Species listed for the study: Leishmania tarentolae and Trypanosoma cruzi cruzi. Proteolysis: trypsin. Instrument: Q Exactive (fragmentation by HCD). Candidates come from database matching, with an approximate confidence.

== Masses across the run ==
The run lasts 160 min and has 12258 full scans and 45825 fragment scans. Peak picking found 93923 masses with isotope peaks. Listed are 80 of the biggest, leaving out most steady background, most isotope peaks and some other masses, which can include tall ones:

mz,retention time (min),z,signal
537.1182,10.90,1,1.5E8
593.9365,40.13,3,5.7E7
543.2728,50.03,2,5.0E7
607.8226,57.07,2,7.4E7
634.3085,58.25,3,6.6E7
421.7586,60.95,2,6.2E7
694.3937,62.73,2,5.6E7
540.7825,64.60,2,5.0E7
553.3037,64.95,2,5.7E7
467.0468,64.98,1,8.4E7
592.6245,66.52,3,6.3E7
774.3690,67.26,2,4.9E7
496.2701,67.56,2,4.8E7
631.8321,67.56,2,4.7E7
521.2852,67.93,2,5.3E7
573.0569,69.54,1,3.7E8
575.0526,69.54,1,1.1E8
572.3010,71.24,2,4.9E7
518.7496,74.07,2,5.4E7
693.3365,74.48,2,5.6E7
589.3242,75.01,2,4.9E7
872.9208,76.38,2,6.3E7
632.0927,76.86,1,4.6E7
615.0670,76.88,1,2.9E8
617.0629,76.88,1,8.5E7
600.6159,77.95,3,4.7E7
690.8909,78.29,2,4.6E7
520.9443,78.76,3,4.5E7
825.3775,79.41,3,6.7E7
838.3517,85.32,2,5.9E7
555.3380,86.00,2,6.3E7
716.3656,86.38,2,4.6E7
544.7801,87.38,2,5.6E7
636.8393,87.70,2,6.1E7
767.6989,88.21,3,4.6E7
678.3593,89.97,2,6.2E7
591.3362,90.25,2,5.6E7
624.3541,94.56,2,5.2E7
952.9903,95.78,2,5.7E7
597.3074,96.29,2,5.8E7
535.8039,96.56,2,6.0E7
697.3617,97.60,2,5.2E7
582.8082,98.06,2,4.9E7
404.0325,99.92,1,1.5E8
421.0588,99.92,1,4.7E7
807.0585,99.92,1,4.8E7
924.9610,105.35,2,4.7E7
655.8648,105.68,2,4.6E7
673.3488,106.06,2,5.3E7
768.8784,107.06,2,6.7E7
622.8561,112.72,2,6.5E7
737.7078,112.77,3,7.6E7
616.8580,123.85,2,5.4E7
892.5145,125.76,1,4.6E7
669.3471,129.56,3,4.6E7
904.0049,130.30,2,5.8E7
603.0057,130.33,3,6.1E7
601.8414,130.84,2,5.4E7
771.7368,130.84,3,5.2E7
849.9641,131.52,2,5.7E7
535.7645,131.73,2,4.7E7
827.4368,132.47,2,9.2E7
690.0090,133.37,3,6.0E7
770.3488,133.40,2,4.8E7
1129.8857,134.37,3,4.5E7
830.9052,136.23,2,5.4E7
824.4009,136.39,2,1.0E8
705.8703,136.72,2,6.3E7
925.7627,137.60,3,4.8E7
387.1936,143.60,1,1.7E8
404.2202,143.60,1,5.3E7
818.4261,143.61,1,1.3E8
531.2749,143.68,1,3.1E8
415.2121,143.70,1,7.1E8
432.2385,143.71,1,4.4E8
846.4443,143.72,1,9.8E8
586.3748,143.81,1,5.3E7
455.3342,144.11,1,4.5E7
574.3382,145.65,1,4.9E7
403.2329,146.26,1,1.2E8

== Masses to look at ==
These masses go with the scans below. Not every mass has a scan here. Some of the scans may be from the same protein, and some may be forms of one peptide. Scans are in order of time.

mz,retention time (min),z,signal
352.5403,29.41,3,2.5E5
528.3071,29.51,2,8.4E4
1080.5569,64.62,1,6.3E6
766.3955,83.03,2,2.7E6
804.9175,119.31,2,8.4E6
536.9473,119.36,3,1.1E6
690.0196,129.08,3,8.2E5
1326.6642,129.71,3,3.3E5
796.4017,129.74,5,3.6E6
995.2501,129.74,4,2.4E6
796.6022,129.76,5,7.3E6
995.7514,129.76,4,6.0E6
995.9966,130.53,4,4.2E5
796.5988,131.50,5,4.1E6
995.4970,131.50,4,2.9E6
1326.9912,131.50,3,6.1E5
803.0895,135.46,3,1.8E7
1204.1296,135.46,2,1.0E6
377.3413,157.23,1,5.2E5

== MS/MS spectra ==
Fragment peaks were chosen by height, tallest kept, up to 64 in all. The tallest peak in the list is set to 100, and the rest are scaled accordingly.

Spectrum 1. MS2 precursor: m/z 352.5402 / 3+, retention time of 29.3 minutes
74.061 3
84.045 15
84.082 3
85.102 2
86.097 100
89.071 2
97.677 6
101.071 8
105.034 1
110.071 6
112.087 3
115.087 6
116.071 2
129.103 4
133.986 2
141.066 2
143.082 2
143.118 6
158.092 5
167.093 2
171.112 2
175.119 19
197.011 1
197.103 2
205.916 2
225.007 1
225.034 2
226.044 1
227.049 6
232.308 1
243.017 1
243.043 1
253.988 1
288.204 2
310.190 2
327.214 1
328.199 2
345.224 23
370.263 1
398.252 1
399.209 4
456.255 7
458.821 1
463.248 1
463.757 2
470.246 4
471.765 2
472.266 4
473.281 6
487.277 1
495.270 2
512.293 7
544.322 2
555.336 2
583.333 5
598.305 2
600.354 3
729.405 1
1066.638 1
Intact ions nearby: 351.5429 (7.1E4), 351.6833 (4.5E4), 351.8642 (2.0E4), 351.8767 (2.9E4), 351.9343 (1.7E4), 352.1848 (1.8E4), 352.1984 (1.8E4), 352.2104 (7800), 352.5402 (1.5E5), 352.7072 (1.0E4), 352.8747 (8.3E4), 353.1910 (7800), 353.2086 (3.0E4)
Assignments: 84.05 -> imm. Q-NH3 | 86.10 -> imm. L/I | 101.07 -> imm. Q | 112.09 -> imm. R-NH3 | 143.12 -> a_2+ | 158.09 -> y_1-NH3+ | 171.11 -> b_2+ | 175.12 -> y_1+ | 288.20 -> y_2+ | 310.19 -> b_3-NH3+ | 327.21 -> b_3+ | 328.20 -> y_3-NH3+ | 345.22 -> y_3+ | 398.25 -> b_4+ | 399.21 -> int(GRAN) | 456.26 -> y_4-NH3+ | 463.25 -> y_9-NH3++ | 471.77 -> y_9++ | 473.28 -> y_4+ | 495.27 -> b_5-NH3+ | 512.29 -> b_5+ | 544.32 -> y_5+ | 555.34 -> a_6+ | 583.33 -> b_6+ | 729.41 -> y_7+
Rank 1: IGRANAQGLR
P(correct): 99%
From: Uncharacterized protein (LtaPh_3549900, A0A640KU21)

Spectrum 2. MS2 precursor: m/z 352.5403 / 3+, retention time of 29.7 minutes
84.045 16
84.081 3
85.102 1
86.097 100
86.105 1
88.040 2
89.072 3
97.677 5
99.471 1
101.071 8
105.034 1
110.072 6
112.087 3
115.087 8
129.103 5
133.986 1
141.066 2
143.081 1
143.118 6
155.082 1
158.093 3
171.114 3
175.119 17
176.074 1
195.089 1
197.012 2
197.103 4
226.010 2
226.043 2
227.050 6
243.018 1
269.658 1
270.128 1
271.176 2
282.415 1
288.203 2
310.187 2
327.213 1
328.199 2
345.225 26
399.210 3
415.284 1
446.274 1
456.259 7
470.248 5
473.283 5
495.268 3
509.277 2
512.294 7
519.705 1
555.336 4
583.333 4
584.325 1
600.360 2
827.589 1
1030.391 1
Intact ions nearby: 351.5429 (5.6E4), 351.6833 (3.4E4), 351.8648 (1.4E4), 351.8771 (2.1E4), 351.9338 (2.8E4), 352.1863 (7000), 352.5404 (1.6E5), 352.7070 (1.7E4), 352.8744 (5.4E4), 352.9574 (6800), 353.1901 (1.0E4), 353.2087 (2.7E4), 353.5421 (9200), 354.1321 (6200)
The same precursor as scan 1 and at about the same time. The peaks in common include that scan's b_2+, b_3+, b_5+, b_6+, y_1+, y_2+, y_3+ and y_4+.
Assignments: 84.05 -> imm. Q-NH3 | 86.10 -> imm. L/I | 101.07 -> imm. Q | 112.09 -> imm. R-NH3 | 143.12 -> a_2+ | 158.09 -> y_1-NH3+ | 171.11 -> b_2+ | 175.12 -> y_1+ | 271.18 -> y_2-NH3+ | 288.20 -> y_2+ | 310.19 -> b_3-NH3+ | 327.21 -> b_3+ | 328.20 -> y_3-NH3+ | 345.23 -> y_3+ | 399.21 -> int(GRAN) | 456.26 -> y_4-NH3+ | 473.28 -> y_4+ | 495.27 -> b_5-NH3+ | 512.29 -> b_5+ | 555.34 -> a_6+ | 583.33 -> b_6+
Rank 1: IGRANAQGLR
P(correct): 99%
From: Uncharacterized protein (LtaPh_3549900, A0A640KU21)

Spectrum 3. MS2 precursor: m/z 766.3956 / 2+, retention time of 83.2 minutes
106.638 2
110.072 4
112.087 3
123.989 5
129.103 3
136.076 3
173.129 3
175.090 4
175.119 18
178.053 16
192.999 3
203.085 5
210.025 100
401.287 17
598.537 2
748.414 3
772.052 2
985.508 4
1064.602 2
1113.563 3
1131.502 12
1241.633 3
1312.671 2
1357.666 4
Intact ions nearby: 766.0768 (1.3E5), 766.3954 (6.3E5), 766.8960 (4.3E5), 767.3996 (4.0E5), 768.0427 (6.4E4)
Assignments: 112.09 -> imm. R-NH3 | 175.09 -> a_2+ | 175.12 -> y_1+ | 203.09 -> b_2+ | 401.29 -> y_3+ | 1131.50 -> b_11+ | 1241.63 -> y_11-NH3+ | 1312.67 -> y_12-NH3+ | 1357.67 -> b_13+
Rank 1: MAAGAQGLRC[+57.0215]DLLR
P(correct): 60%
Competing matches: something else - 40%
From: Uncharacterized protein (LtaPh_3549900, A0A640KU21), if the peptide is right

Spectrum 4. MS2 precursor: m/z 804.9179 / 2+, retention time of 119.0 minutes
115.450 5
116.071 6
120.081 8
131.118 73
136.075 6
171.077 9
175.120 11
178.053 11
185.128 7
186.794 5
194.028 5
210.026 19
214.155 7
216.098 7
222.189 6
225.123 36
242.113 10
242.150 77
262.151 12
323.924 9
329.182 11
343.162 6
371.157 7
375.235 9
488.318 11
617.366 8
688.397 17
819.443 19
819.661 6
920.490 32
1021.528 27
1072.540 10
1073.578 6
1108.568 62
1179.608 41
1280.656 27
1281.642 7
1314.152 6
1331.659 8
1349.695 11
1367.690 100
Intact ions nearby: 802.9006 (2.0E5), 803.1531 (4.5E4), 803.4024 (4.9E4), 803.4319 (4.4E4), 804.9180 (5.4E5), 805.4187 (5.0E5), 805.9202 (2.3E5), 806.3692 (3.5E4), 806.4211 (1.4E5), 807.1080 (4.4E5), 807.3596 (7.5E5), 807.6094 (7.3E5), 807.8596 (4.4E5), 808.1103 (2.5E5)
Assignments: 175.12 -> y_1+ | 214.16 -> a_2+ | 216.10 -> int(QS) | 225.12 -> b_2-NH3+ | 242.15 -> b_2+ | 262.15 -> y_2+ | 329.18 -> b_3+ | 375.24 -> y_3+ | 488.32 -> y_4+ | 617.37 -> y_5+ | 688.40 -> y_6+ | 819.44 -> y_7+ | 920.49 -> y_8+ | 1021.53 -> y_9+ | 1108.57 -> y_10+ | 1179.61 -> y_11+ | 1280.66 -> y_12+ | 1367.69 -> y_13+
Rank 1: LQSTASTTMAELLSR
P(correct): 99%
From: Uncharacterized protein (LtaPh_3549900, A0A640KU21)

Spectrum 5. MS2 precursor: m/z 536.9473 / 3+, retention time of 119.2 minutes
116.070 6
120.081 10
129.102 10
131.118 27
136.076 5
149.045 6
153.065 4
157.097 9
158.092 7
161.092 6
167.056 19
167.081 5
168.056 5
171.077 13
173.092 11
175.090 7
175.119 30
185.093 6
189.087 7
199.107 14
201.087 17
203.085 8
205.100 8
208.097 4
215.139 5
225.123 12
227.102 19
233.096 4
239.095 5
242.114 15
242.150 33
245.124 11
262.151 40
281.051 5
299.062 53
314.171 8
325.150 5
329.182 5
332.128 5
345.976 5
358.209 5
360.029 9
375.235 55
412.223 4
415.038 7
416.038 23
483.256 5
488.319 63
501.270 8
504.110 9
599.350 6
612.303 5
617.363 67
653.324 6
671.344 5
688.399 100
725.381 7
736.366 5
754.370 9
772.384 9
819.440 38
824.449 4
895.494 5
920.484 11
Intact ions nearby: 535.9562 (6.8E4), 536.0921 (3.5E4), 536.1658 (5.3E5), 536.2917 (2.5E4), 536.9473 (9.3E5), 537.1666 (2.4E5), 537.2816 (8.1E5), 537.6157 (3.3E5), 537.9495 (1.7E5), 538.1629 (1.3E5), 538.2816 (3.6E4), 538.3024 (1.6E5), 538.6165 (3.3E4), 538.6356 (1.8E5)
Same neutral mass as scan 4, at another charge and at about the same time. Shared peaks include that scan's y_1+, y_2+, y_3+, y_4+, y_5+, y_6+, y_7+ and y_8+.
Assignments: 158.09 -> y_1-NH3+ | 161.09 -> int(ST-CO) | 171.08 -> int(ST-H2O) | 173.09 -> int(TA) | 175.09 -> int(MA-CO) | 175.12 -> y_1+ | 189.09 -> int(ST) | 201.09 -> int(AE) | 203.09 -> int(MA) | 205.10 -> int(TM-CO) | 225.12 -> b_2-NH3+ | 233.10 -> int(TM) | 242.15 -> b_2+ | 245.12 -> y_2-NH3+ | 262.15 -> y_2+ | 314.17 -> int(AEL) | 329.18 -> b_3+ | 332.13 -> int(MAE) | 358.21 -> y_3-NH3+ | 375.24 -> y_3+ | 412.22 -> b_4-H2O+ | 483.26 -> b_5-H2O+ | 488.32 -> y_4+ | 501.27 -> b_5+ | 599.35 -> y_5-H2O+ | 617.36 -> y_5+ | 688.40 -> y_6+ | 772.38 -> b_8-H2O+ | 819.44 -> y_7+ | 920.48 -> y_8+
Rank 1: LQSTASTTMAELLSR
P(correct): 99%
From: Uncharacterized protein (LtaPh_3549900, A0A640KU21)

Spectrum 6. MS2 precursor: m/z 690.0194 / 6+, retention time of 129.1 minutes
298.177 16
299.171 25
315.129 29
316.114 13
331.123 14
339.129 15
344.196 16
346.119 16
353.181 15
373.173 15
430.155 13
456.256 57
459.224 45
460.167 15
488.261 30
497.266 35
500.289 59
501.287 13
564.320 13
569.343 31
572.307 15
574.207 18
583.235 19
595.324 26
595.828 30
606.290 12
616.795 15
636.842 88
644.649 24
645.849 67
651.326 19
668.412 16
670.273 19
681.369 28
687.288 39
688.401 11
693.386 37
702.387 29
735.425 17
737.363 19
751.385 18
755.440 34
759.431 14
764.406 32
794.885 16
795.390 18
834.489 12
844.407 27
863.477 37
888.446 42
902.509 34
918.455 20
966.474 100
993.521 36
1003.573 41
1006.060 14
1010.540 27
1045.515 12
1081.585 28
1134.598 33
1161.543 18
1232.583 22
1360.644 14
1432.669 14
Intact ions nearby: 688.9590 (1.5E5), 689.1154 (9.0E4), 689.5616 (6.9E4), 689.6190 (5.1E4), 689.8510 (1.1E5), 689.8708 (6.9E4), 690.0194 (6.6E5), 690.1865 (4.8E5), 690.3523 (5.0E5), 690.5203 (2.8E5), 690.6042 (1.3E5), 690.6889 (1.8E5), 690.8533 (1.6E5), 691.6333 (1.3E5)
Assignments: 298.18 -> int(PVT) | 315.13 -> int(AEN) | 316.11 -> int(DAE) | 331.12 -> int(SGDA) | 344.20 -> int(PFV) | 373.17 -> int(LSGD) | 430.16 -> int(DAEN) | 459.22 -> int(PFVD) | 488.26 -> b_9-H2O++ | 497.27 -> b_9++ | 500.29 -> y_4+ | 572.31 -> int(PFVDL) | 595.32 -> b_11++ | 595.83 -> b_11++ 13C | 616.80 -> y_11++ | 636.84 -> b_12-H2O++ | 644.65 -> y_17+++ | 645.85 -> b_12++ | 693.39 -> b_13-H2O++ | 702.39 -> b_13++ | 735.43 -> b_6+ | 737.36 -> y_13++ | 751.39 -> y_6+ | 794.89 -> y_14++ | 795.39 -> y_14++ 13C | 844.41 -> y_15++ | 888.45 -> y_7+ | 966.47 -> y_17++ | 993.52 -> b_9+ | 1161.54 -> y_10+ | 1232.58 -> y_11+ | 1360.64 -> y_12+
Rank 1: RLLQSHNGSPVTLLSGDAENIPFVDLQASADHNHPEVR as its M+1 isotope
P(correct): 90%
From: Uncharacterized protein (LtaPh_3549900, A0A640KU21)

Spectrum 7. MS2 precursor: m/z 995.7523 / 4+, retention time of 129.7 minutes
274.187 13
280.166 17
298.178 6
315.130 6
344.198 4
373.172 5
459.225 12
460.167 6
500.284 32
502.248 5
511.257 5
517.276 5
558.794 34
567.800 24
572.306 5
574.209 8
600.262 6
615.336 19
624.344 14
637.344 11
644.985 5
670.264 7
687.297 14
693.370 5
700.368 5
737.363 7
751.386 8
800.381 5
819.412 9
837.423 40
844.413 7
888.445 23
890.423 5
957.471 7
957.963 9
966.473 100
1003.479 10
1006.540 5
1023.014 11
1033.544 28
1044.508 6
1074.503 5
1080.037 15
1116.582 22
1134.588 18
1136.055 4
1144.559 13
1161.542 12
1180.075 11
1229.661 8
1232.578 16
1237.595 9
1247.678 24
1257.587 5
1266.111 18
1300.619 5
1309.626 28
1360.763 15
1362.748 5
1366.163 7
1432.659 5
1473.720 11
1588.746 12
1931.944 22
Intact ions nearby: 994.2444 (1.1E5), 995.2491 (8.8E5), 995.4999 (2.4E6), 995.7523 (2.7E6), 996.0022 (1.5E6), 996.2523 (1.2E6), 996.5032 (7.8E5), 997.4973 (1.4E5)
Assignments: 274.19 -> y_2+ | 280.17 -> int(PVT-H2O) | 298.18 -> int(PVT) | 315.13 -> int(AEN) | 344.20 -> int(PFV) | 373.17 -> int(LSGD) | 459.23 -> b_9-NH3++ | 500.28 -> y_4+ | 517.28 -> b_10++ | 558.79 -> b_11-H2O++ | 567.80 -> b_11++ | 572.31 -> int(PFVDL) | 615.34 -> b_12-H2O++ | 624.34 -> b_12++ | 637.34 -> y_5+ | 693.37 -> b_6+ | 700.37 -> int(PFVDLQ) | 737.36 -> y_13++ | 751.39 -> y_6+ | 819.41 -> b_8-H2O+ | 837.42 -> b_8+ | 844.41 -> y_15++ | 888.45 -> y_7+ | 957.47 -> y_17-H2O++ | 957.96 -> y_17-NH3++ | 966.47 -> y_17++ | 1003.48 -> y_8+ | 1023.01 -> y_18++ | 1033.54 -> b_10+ | 1074.50 -> y_9+ | 1080.04 -> y_19++ | 1116.58 -> b_11-H2O+ | 1134.59 -> b_11+ | 1136.06 -> y_20-NH3++ | 1144.56 -> y_20++ | 1161.54 -> y_10+ | 1180.08 -> y_21++ | 1229.66 -> b_12-H2O+ | 1232.58 -> y_11+ | 1237.60 -> y_22++ | 1247.68 -> b_12+ | 1257.59 -> y_23-NH3++ | 1266.11 -> y_23++ | 1300.62 -> y_24-H2O++ | 1309.63 -> y_24++ | 1360.76 -> b_13+ | 1366.16 -> y_25++ | 1473.72 -> y_13+ | 1588.75 -> y_14+ | 1931.94 -> y_17+
Rank 1: LLQSHNGSPVTLLSGDAENIPFVDLQASADHNHPEVR as its M+2 isotope
P(correct): 99%
From: Uncharacterized protein (LtaPh_3549900, A0A640KU21)

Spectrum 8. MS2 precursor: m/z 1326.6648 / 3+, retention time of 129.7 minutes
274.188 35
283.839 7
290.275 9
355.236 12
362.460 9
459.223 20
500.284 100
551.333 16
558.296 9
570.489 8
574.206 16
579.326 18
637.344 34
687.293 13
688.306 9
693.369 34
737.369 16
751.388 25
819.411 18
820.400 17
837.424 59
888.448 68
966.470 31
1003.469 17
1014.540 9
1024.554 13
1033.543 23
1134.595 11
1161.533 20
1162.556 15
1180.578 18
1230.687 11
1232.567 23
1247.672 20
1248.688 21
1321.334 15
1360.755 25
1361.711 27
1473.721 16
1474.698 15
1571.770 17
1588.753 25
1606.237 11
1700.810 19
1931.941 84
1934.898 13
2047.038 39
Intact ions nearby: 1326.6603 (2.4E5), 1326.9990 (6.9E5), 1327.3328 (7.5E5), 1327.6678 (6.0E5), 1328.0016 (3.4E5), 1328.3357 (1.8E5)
Assignments: 274.19 -> y_2+ | 355.24 -> b_3+ | 459.22 -> b_9-NH3++ | 500.28 -> y_4+ | 551.33 -> a_5+ | 579.33 -> b_5+ | 637.34 -> y_5+ | 693.37 -> b_6+ | 737.37 -> y_13++ | 751.39 -> y_6+ | 819.41 -> b_8-H2O+ | 820.40 -> b_8-NH3+ | 837.42 -> b_8+ | 888.45 -> y_7+ | 966.47 -> y_17++ | 1003.47 -> y_8+ | 1033.54 -> b_10+ | 1134.60 -> b_11+ | 1161.53 -> y_10+ | 1232.57 -> y_11+ | 1247.67 -> b_12+ | 1360.76 -> b_13+ | 1473.72 -> y_13+ | 1588.75 -> y_14+ | 1931.94 -> y_17+ | 2047.04 -> b_20+
Rank 1: LLQSHNGSPVTLLSGDAENIPFVDLQASADHNHPEVR
P(correct): 99%
From: Uncharacterized protein (LtaPh_3549900, A0A640KU21)

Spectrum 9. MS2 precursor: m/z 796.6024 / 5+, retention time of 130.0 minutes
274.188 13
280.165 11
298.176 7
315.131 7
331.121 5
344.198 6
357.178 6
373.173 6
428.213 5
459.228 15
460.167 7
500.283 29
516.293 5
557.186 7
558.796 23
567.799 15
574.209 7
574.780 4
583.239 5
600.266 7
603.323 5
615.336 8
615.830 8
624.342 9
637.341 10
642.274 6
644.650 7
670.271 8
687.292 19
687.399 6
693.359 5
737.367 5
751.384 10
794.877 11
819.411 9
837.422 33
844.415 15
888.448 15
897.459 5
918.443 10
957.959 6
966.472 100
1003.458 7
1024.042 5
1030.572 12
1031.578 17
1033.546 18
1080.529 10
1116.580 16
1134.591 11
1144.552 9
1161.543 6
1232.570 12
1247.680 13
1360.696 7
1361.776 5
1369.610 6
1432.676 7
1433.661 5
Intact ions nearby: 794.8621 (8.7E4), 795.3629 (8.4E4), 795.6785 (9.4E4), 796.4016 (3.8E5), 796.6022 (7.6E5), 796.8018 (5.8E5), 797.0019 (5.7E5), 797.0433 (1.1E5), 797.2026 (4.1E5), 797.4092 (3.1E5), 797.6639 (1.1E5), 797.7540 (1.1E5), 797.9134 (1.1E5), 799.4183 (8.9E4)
Assignments: 274.19 -> y_2+ | 280.17 -> int(PVT-H2O) | 298.18 -> int(PVT) | 315.13 -> int(AEN) | 344.20 -> int(PFV) | 357.18 -> int(ENI) | 373.17 -> int(LSGD) | 428.21 -> int(AENI) | 459.23 -> b_9-NH3++ | 500.28 -> y_4+ | 558.80 -> b_11-H2O++ | 567.80 -> b_11++ | 615.34 -> b_12-H2O++ | 615.83 -> b_12-NH3++ | 624.34 -> b_12++ | 637.34 -> y_5+ | 644.65 -> y_17+++ | 693.36 -> b_6+ | 737.37 -> y_13++ | 751.38 -> y_6+ | 794.88 -> y_14++ | 819.41 -> b_8-H2O+ | 837.42 -> b_8+ | 844.42 -> y_15++ | 888.45 -> y_7+ | 957.96 -> y_17-NH3++ | 966.47 -> y_17++ | 1003.46 -> y_8+ | 1024.04 -> b_20++ | 1033.55 -> b_10+ | 1116.58 -> b_11-H2O+ | 1134.59 -> b_11+ | 1144.55 -> y_20++ | 1161.54 -> y_10+ | 1232.57 -> y_11+ | 1247.68 -> b_12+
Rank 1: LLQSHNGSPVTLLSGDAENIPFVDLQASADHNHPEVR as its M+1 isotope
P(correct): 95%
From: Uncharacterized protein (LtaPh_3549900, A0A640KU21)

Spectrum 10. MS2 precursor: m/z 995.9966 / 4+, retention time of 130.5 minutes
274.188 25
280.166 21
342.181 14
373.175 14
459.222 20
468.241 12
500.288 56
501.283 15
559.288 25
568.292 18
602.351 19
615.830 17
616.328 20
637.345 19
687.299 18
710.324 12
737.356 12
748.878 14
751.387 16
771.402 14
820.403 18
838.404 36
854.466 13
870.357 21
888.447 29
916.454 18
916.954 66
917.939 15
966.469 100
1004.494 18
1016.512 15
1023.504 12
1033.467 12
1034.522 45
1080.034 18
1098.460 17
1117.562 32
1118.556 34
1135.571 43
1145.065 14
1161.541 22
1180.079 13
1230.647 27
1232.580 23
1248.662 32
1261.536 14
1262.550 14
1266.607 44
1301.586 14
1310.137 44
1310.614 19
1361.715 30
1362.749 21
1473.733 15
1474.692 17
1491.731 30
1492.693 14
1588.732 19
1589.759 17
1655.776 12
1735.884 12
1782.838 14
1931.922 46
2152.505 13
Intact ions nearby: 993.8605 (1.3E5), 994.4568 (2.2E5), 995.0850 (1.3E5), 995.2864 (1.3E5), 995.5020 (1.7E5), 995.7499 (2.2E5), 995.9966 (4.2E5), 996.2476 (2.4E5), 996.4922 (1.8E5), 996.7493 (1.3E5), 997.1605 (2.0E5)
Assignments: 274.19 -> y_2+ | 373.18 -> int(LSGD) | 459.22 -> b_9-H2O++ | 468.24 -> b_9++ | 500.29 -> y_4+ | 559.29 -> b_11-H2O++ | 568.29 -> b_11++ | 615.83 -> b_12-H2O++ | 616.33 -> b_12-NH3++ | 637.35 -> y_5+ | 737.36 -> y_13++ | 751.39 -> b_7+ | 820.40 -> b_8-H2O+ | 838.40 -> b_8+ | 888.45 -> y_7+ | 917.94 -> y_16++ | 966.47 -> y_17++ | 1016.51 -> b_10-H2O+ | 1034.52 -> b_10+ | 1080.03 -> y_19++ | 1117.56 -> b_11-H2O+ | 1118.56 -> b_11-NH3+ | 1135.57 -> b_11+ | 1161.54 -> y_10+ | 1180.08 -> y_21++ | 1230.65 -> b_12-H2O+ | 1232.58 -> y_11+ | 1248.66 -> b_12+ | 1361.72 -> b_13+ | 1473.73 -> y_13+ | 1588.73 -> y_14+ | 1931.92 -> y_17+
Rank 1: LLQSHN[+0.9840]GSPVTLLSGDAENIPFVDLQASADHNHPEVR as its M+2 isotope
P(correct): 85%
Competing matches: something else - 15%
From: Uncharacterized protein (LtaPh_3549900, A0A640KU21)

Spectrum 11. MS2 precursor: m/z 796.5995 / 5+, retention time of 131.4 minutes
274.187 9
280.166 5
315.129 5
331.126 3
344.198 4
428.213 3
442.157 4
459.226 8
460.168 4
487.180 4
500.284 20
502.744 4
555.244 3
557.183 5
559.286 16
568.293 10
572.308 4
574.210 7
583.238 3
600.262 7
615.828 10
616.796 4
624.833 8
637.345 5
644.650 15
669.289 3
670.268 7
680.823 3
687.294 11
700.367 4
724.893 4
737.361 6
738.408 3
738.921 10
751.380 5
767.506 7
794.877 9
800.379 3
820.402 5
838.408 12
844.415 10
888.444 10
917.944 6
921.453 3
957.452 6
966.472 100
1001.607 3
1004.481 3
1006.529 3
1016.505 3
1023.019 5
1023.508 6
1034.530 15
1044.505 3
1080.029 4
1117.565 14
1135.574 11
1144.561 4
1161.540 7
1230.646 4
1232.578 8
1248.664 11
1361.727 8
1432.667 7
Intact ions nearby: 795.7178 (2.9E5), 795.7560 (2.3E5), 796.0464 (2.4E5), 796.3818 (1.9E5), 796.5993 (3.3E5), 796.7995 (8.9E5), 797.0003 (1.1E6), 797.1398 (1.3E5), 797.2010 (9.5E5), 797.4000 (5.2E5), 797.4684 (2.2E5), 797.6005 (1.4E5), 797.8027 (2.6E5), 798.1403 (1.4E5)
Relative to scan 8, the neutral mass is about 0.99 Da heavier. Recurring here: scan 8's y_2+, y_4+, y_5+, y_7+, y_10+, y_11+, y_13++ and y_17++. Shifted by that mass: that scan's b_8+ to 838.41, b_10+ to 1034.53, b_11+ to 1135.57, b_12+ to 1248.66, b_13+ to 1361.73.
Assignments: 274.19 -> y_2+ | 315.13 -> int(AEN) | 331.13 -> int(SGDA) | 344.20 -> int(PFV) | 428.21 -> int(AENI) | 459.23 -> b_9-H2O++ | 500.28 -> y_4+ | 559.29 -> b_11-H2O++ | 568.29 -> b_11++ | 572.31 -> int(PFVDL) | 615.83 -> b_12-H2O++ | 616.80 -> y_11++ | 624.83 -> b_12++ | 637.35 -> y_5+ | 644.65 -> y_17+++ | 680.82 -> y_12++ | 700.37 -> int(PFVDLQ) | 724.89 -> b_14++ | 737.36 -> y_13++ | 751.38 -> b_7+ | 794.88 -> y_14++ | 820.40 -> b_8-H2O+ | 838.41 -> b_8+ | 844.42 -> y_15++ | 888.44 -> y_7+ | 917.94 -> y_16++ | 966.47 -> y_17++ | 1006.53 -> a_10+ | 1016.51 -> b_10-H2O+ | 1023.02 -> y_18++ | 1034.53 -> b_10+ | 1080.03 -> y_19++ | 1117.57 -> b_11-H2O+ | 1135.57 -> b_11+ | 1144.56 -> y_20++ | 1161.54 -> y_10+ | 1230.65 -> b_12-H2O+ | 1232.58 -> y_11+ | 1248.66 -> b_12+ | 1361.73 -> b_13+
Rank 1: LLQSHN[+0.9840]GSPVTLLSGDAENIPFVDLQASADHNHPEVR
P(correct): 85%
Competing matches: something else - 15%
From: Uncharacterized protein (LtaPh_3549900, A0A640KU21)

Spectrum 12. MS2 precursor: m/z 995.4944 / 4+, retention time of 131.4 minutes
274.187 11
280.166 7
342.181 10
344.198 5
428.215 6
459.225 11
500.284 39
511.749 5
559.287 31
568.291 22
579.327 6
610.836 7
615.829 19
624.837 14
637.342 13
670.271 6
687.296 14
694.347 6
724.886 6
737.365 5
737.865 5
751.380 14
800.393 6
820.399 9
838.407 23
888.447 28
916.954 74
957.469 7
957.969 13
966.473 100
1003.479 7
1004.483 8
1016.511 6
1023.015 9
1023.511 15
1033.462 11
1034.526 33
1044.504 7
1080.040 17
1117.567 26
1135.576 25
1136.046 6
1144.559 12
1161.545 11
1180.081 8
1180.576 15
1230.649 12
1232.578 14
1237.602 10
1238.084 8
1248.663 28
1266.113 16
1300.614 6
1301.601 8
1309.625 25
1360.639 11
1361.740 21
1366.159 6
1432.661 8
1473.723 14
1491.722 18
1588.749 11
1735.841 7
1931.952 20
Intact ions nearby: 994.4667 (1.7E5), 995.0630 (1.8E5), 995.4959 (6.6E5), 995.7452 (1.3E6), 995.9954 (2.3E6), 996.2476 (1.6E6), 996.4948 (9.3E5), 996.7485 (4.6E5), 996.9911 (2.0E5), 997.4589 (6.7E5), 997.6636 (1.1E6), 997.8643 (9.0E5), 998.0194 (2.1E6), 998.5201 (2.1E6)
The same neutral mass as scan 11, in a different charge state and at about the same time. Shared peaks include that scan's y_7+, y_10+, y_11+, y_13++, y_17++, y_18++, y_19++ and y_20++.
Assignments: 274.19 -> y_2+ | 344.20 -> int(PFV) | 428.22 -> int(AENI) | 459.23 -> b_9-H2O++ | 500.28 -> y_4+ | 559.29 -> b_11-H2O++ | 568.29 -> b_11++ | 579.33 -> b_5+ | 615.83 -> b_12-H2O++ | 624.84 -> b_12++ | 637.34 -> y_5+ | 694.35 -> b_6+ | 724.89 -> b_14++ | 737.37 -> y_13++ | 737.87 -> y_13++ 13C | 751.38 -> b_7+ | 820.40 -> b_8-H2O+ | 838.41 -> b_8+ | 888.45 -> y_7+ | 957.47 -> y_17-H2O++ | 957.97 -> y_17-NH3++ | 966.47 -> y_17++ | 1003.48 -> y_8+ | 1004.48 -> y_8+ 13C | 1016.51 -> b_10-H2O+ | 1023.02 -> y_18++ | 1023.51 -> y_18++ 13C | 1034.53 -> b_10+ | 1080.04 -> y_19++ | 1117.57 -> b_11-H2O+ | 1135.58 -> b_11+ | 1136.05 -> y_20-NH3++ | 1144.56 -> y_20++ | 1161.55 -> y_10+ | 1180.08 -> y_21++ | 1180.58 -> y_21++ 13C | 1230.65 -> b_12-H2O+ | 1232.58 -> y_11+ | 1237.60 -> y_22++ | 1248.66 -> b_12+ | 1266.11 -> y_23++ | 1300.61 -> y_24-H2O++ | 1309.63 -> y_24++ | 1360.64 -> y_12+ | 1361.74 -> b_13+ | 1366.16 -> y_25++ | 1473.72 -> y_13+ | 1588.75 -> y_14+ | 1931.95 -> y_17+
Rank 1: LLQSHN[+0.9840]GSPVTLLSGDAENIPFVDLQASADHNHPEVR
P(correct): 95%
From: Uncharacterized protein (LtaPh_3549900, A0A640KU21)

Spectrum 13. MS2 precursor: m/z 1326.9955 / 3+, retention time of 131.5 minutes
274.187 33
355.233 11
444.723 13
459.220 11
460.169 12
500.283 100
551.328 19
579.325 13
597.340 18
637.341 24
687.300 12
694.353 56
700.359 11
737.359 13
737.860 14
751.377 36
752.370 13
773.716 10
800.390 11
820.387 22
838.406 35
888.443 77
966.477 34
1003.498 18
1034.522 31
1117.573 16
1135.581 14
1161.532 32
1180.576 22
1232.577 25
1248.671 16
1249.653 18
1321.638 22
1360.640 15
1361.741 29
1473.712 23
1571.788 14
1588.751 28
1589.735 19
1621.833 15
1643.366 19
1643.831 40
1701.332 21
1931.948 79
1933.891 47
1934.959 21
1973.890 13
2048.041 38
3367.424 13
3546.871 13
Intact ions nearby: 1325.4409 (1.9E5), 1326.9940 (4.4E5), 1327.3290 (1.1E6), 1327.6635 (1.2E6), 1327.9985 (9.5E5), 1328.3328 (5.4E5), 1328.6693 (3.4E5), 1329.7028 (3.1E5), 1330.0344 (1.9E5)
The same neutral mass as scan 11, in a different charge state and at about the same time. Shared peaks include scan 11's y_2+, y_4+, y_5+, y_7+, y_10+, y_11+, y_13++ and y_17++.
Assignments: 274.19 -> y_2+ | 355.23 -> b_3+ | 444.72 -> y_7++ | 459.22 -> b_9-H2O++ | 500.28 -> y_4+ | 551.33 -> a_5+ | 579.33 -> b_5+ | 637.34 -> y_5+ | 694.35 -> b_6+ | 737.36 -> y_13++ | 737.86 -> y_13++ 13C | 751.38 -> b_7+ | 820.39 -> b_8-H2O+ | 838.41 -> b_8+ | 888.44 -> y_7+ | 966.48 -> y_17++ | 1034.52 -> b_10+ | 1117.57 -> b_11-H2O+ | 1135.58 -> b_11+ | 1161.53 -> y_10+ | 1232.58 -> y_11+ | 1248.67 -> b_12+ | 1360.64 -> y_12+ | 1361.74 -> b_13+ | 1473.71 -> y_13+ | 1588.75 -> y_14+ | 1931.95 -> y_17+ | 1934.96 -> b_19+ | 2048.04 -> b_20+
Rank 1: LLQSHN[+0.9840]GSPVTLLSGDAENIPFVDLQASADHNHPEVR
P(correct): 98%
From: Uncharacterized protein (LtaPh_3549900, A0A640KU21)

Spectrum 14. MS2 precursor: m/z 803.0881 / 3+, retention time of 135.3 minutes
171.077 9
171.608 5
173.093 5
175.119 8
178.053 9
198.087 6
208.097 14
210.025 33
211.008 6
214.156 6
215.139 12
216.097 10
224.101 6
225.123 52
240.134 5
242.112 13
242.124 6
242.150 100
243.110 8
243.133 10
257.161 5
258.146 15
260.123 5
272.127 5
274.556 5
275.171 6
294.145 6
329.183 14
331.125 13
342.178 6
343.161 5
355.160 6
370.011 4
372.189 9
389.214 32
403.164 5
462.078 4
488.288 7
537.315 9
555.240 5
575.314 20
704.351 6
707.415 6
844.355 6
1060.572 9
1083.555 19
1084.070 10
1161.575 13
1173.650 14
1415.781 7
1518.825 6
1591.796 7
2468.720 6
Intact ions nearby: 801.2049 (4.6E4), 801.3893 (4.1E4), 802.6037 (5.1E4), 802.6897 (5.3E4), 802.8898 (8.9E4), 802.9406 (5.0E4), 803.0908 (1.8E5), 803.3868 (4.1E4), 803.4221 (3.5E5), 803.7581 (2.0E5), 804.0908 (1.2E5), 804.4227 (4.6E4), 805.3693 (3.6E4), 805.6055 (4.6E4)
Relative to scan 4, this peptide measures about 798.42 Da heavier. Recurring here: that scan's b_2+ and b_3+. Shifted by that mass: scan 4's y_2+ to 1060.57 (y_9+ here), y_3+ to 1173.65 (y_10+ here), y_5+ to 1415.78 (y_12+ here).
Assignments: 173.09 -> int(TA) | 198.09 -> int(QS-H2O) | 214.16 -> a_2+ | 215.14 -> int(EL-CO) | 216.10 -> int(QS) | 225.12 -> b_2-NH3+ | 242.11 -> int(STA-H2O) | 242.15 -> b_2+ | 243.11 -> int(NQ) | 243.13 -> int(EL) | 257.16 -> y_2-H2O+ | 258.15 -> y_2-NH3+ | 260.12 -> int(STA) | 275.17 -> y_2+ | 329.18 -> b_3+ | 342.18 -> int(VNQ) | 372.19 -> y_3-NH3+ | 389.21 -> y_3+ | 575.31 -> y_5+ | 704.35 -> y_6+ | 1060.57 -> y_9+ | 1083.56 -> y_20++ | 1173.65 -> y_10+ | 1415.78 -> y_12+
Rank 1: LQSTASTTMAELLSRLESVNQK
P(correct): 90%
From: Uncharacterized protein (LtaPh_3549900, A0A640KU21)

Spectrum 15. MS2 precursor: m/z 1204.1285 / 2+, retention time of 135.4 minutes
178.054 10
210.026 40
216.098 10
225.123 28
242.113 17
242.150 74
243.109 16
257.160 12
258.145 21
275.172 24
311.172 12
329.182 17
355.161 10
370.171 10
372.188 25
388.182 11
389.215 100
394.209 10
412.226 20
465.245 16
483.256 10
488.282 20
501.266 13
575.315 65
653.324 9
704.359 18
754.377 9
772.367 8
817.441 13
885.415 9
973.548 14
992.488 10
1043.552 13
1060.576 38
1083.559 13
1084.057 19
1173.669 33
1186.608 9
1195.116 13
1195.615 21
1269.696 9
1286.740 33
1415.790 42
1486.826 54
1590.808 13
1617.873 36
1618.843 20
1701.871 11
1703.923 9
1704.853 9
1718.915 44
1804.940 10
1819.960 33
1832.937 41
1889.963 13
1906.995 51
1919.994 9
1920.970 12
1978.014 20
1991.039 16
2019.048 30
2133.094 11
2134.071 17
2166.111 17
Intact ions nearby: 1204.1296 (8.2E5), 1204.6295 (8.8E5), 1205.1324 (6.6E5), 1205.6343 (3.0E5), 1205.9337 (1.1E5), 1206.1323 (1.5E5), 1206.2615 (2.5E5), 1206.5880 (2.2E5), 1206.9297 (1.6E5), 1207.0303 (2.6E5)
The same neutral mass as scan 14, at another charge and at about the same time. Recurring here: that scan's y_2+, y_3+, y_5+, y_6+, y_9+, y_10+, y_12+ and y_20++.
Assignments: 216.10 -> int(QS) | 225.12 -> b_2-NH3+ | 242.15 -> b_2+ | 243.11 -> int(NQ) | 257.16 -> y_2-H2O+ | 258.15 -> y_2-NH3+ | 275.17 -> y_2+ | 311.17 -> b_3-H2O+ | 329.18 -> b_3+ | 372.19 -> y_3-NH3+ | 388.18 -> int(QSTA) | 389.22 -> y_3+ | 412.23 -> b_4-H2O+ | 483.26 -> b_5-H2O+ | 488.28 -> y_4+ | 501.27 -> b_5+ | 575.32 -> y_5+ | 704.36 -> y_6+ | 817.44 -> y_7+ | 973.55 -> y_8+ | 1043.55 -> y_9-NH3+ | 1060.58 -> y_9+ | 1083.56 -> y_20++ | 1084.06 -> y_20++ 13C | 1173.67 -> y_10+ | 1195.12 -> parent-H2O++ | 1195.62 -> parent-NH3++ | 1286.74 -> y_11+ | 1415.79 -> y_12+ | 1486.83 -> y_13+ | 1590.81 -> b_15+ | 1617.87 -> y_14+ | 1701.87 -> y_15-NH3+ | 1703.92 -> b_16+ | 1718.92 -> y_15+ | 1804.94 -> a_17+ | 1819.96 -> y_16+ | 1832.94 -> b_17+ | 1889.96 -> y_17-NH3+ | 1907.00 -> y_17+ | 1919.99 -> b_18+ | 1978.01 -> y_18+ | 1991.04 -> a_19+ | 2019.05 -> b_19+ | 2133.09 -> b_20+ | 2166.11 -> y_20+
Rank 1: LQSTASTTMAELLSRLESVNQK
P(correct): 99%
From: Uncharacterized protein (LtaPh_3549900, A0A640KU21)

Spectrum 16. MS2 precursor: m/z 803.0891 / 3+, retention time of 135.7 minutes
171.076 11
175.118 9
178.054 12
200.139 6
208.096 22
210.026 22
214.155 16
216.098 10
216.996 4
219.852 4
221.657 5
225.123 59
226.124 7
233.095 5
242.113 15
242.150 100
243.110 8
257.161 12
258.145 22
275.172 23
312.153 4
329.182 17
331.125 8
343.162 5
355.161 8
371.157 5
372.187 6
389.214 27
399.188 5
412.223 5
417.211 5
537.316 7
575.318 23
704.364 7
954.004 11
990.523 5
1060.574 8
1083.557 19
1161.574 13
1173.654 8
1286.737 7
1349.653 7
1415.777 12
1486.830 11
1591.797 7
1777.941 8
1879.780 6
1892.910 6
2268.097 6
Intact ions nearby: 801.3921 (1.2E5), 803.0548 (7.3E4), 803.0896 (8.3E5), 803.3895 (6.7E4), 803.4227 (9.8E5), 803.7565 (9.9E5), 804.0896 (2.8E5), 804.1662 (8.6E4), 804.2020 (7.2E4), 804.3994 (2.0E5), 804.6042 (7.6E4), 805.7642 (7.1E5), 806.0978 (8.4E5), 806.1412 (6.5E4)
Same precursor as scan 14 and at about the same time. Recurring here: that scan's y_2+, y_3+, y_5+, y_6+, y_9+, y_10+, y_12+ and y_20++.
Assignments: 214.16 -> a_2+ | 216.10 -> int(QS) | 225.12 -> b_2-NH3+ | 233.10 -> int(TM) | 242.15 -> b_2+ | 243.11 -> int(NQ) | 257.16 -> y_2-H2O+ | 258.15 -> y_2-NH3+ | 275.17 -> y_2+ | 312.15 -> b_3-NH3+ | 329.18 -> b_3+ | 372.19 -> y_3-NH3+ | 389.21 -> y_3+ | 412.22 -> b_4-H2O+ | 575.32 -> y_5+ | 704.36 -> y_6+ | 954.00 -> y_17++ | 1060.57 -> y_9+ | 1083.56 -> y_20++ | 1173.65 -> y_10+ | 1286.74 -> y_11+ | 1415.78 -> y_12+ | 1486.83 -> y_13+
Rank 1: LQSTASTTMAELLSRLESVNQK
P(correct): 99%
From: Uncharacterized protein (LtaPh_3549900, A0A640KU21)

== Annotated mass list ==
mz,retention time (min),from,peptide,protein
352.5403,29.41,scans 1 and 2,IGRANAQGLR,Uncharacterized protein (A0A640KU21)
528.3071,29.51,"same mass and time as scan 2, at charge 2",IGRANAQGLR,Uncharacterized protein (A0A640KU21)
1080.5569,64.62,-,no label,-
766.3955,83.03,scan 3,MAAGAQGLRC[+57.0215]DLLR (uncertain),"Uncharacterized protein (A0A640KU21), if the peptide is right"
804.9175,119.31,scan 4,LQSTASTTMAELLSR,Uncharacterized protein (A0A640KU21)
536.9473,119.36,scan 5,LQSTASTTMAELLSR,Uncharacterized protein (A0A640KU21)
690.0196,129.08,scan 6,RLLQSHNGSPVTLLSGDAENIPFVDLQASADHNHPEVR as its M+1 isotope,Uncharacterized protein (A0A640KU21)
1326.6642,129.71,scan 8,LLQSHNGSPVTLLSGDAENIPFVDLQASADHNHPEVR,Uncharacterized protein (A0A640KU21)
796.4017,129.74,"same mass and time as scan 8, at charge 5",LLQSHNGSPVTLLSGDAENIPFVDLQASADHNHPEVR,Uncharacterized protein (A0A640KU21)
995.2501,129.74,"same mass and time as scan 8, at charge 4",LLQSHNGSPVTLLSGDAENIPFVDLQASADHNHPEVR,Uncharacterized protein (A0A640KU21)
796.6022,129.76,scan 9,LLQSHNGSPVTLLSGDAENIPFVDLQASADHNHPEVR as its M+1 isotope,Uncharacterized protein (A0A640KU21)
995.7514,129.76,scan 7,LLQSHNGSPVTLLSGDAENIPFVDLQASADHNHPEVR as its M+2 isotope,Uncharacterized protein (A0A640KU21)
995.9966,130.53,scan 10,LLQSHN[+0.9840]GSPVTLLSGDAENIPFVDLQASADHNHPEVR as its M+2 isotope,Uncharacterized protein (A0A640KU21)
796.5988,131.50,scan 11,LLQSHN[+0.9840]GSPVTLLSGDAENIPFVDLQASADHNHPEVR,Uncharacterized protein (A0A640KU21)
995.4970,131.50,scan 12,LLQSHN[+0.9840]GSPVTLLSGDAENIPFVDLQASADHNHPEVR,Uncharacterized protein (A0A640KU21)
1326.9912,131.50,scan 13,LLQSHN[+0.9840]GSPVTLLSGDAENIPFVDLQASADHNHPEVR,Uncharacterized protein (A0A640KU21)
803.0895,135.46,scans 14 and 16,LQSTASTTMAELLSRLESVNQK,Uncharacterized protein (A0A640KU21)
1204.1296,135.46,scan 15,LQSTASTTMAELLSRLESVNQK,Uncharacterized protein (A0A640KU21)
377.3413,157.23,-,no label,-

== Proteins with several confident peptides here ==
- Scans 1, 2, 4, 5, 6, 7, 8, 9, 10, 11, 12, 13, 14, 15 and 16: 5 peptides of Uncharacterized protein (LtaPh_3549900, A0A640KU21). These scans cover residues 504-541, 546-555 and 559-580 of its 1020 residues. Scan 3 may belong here too.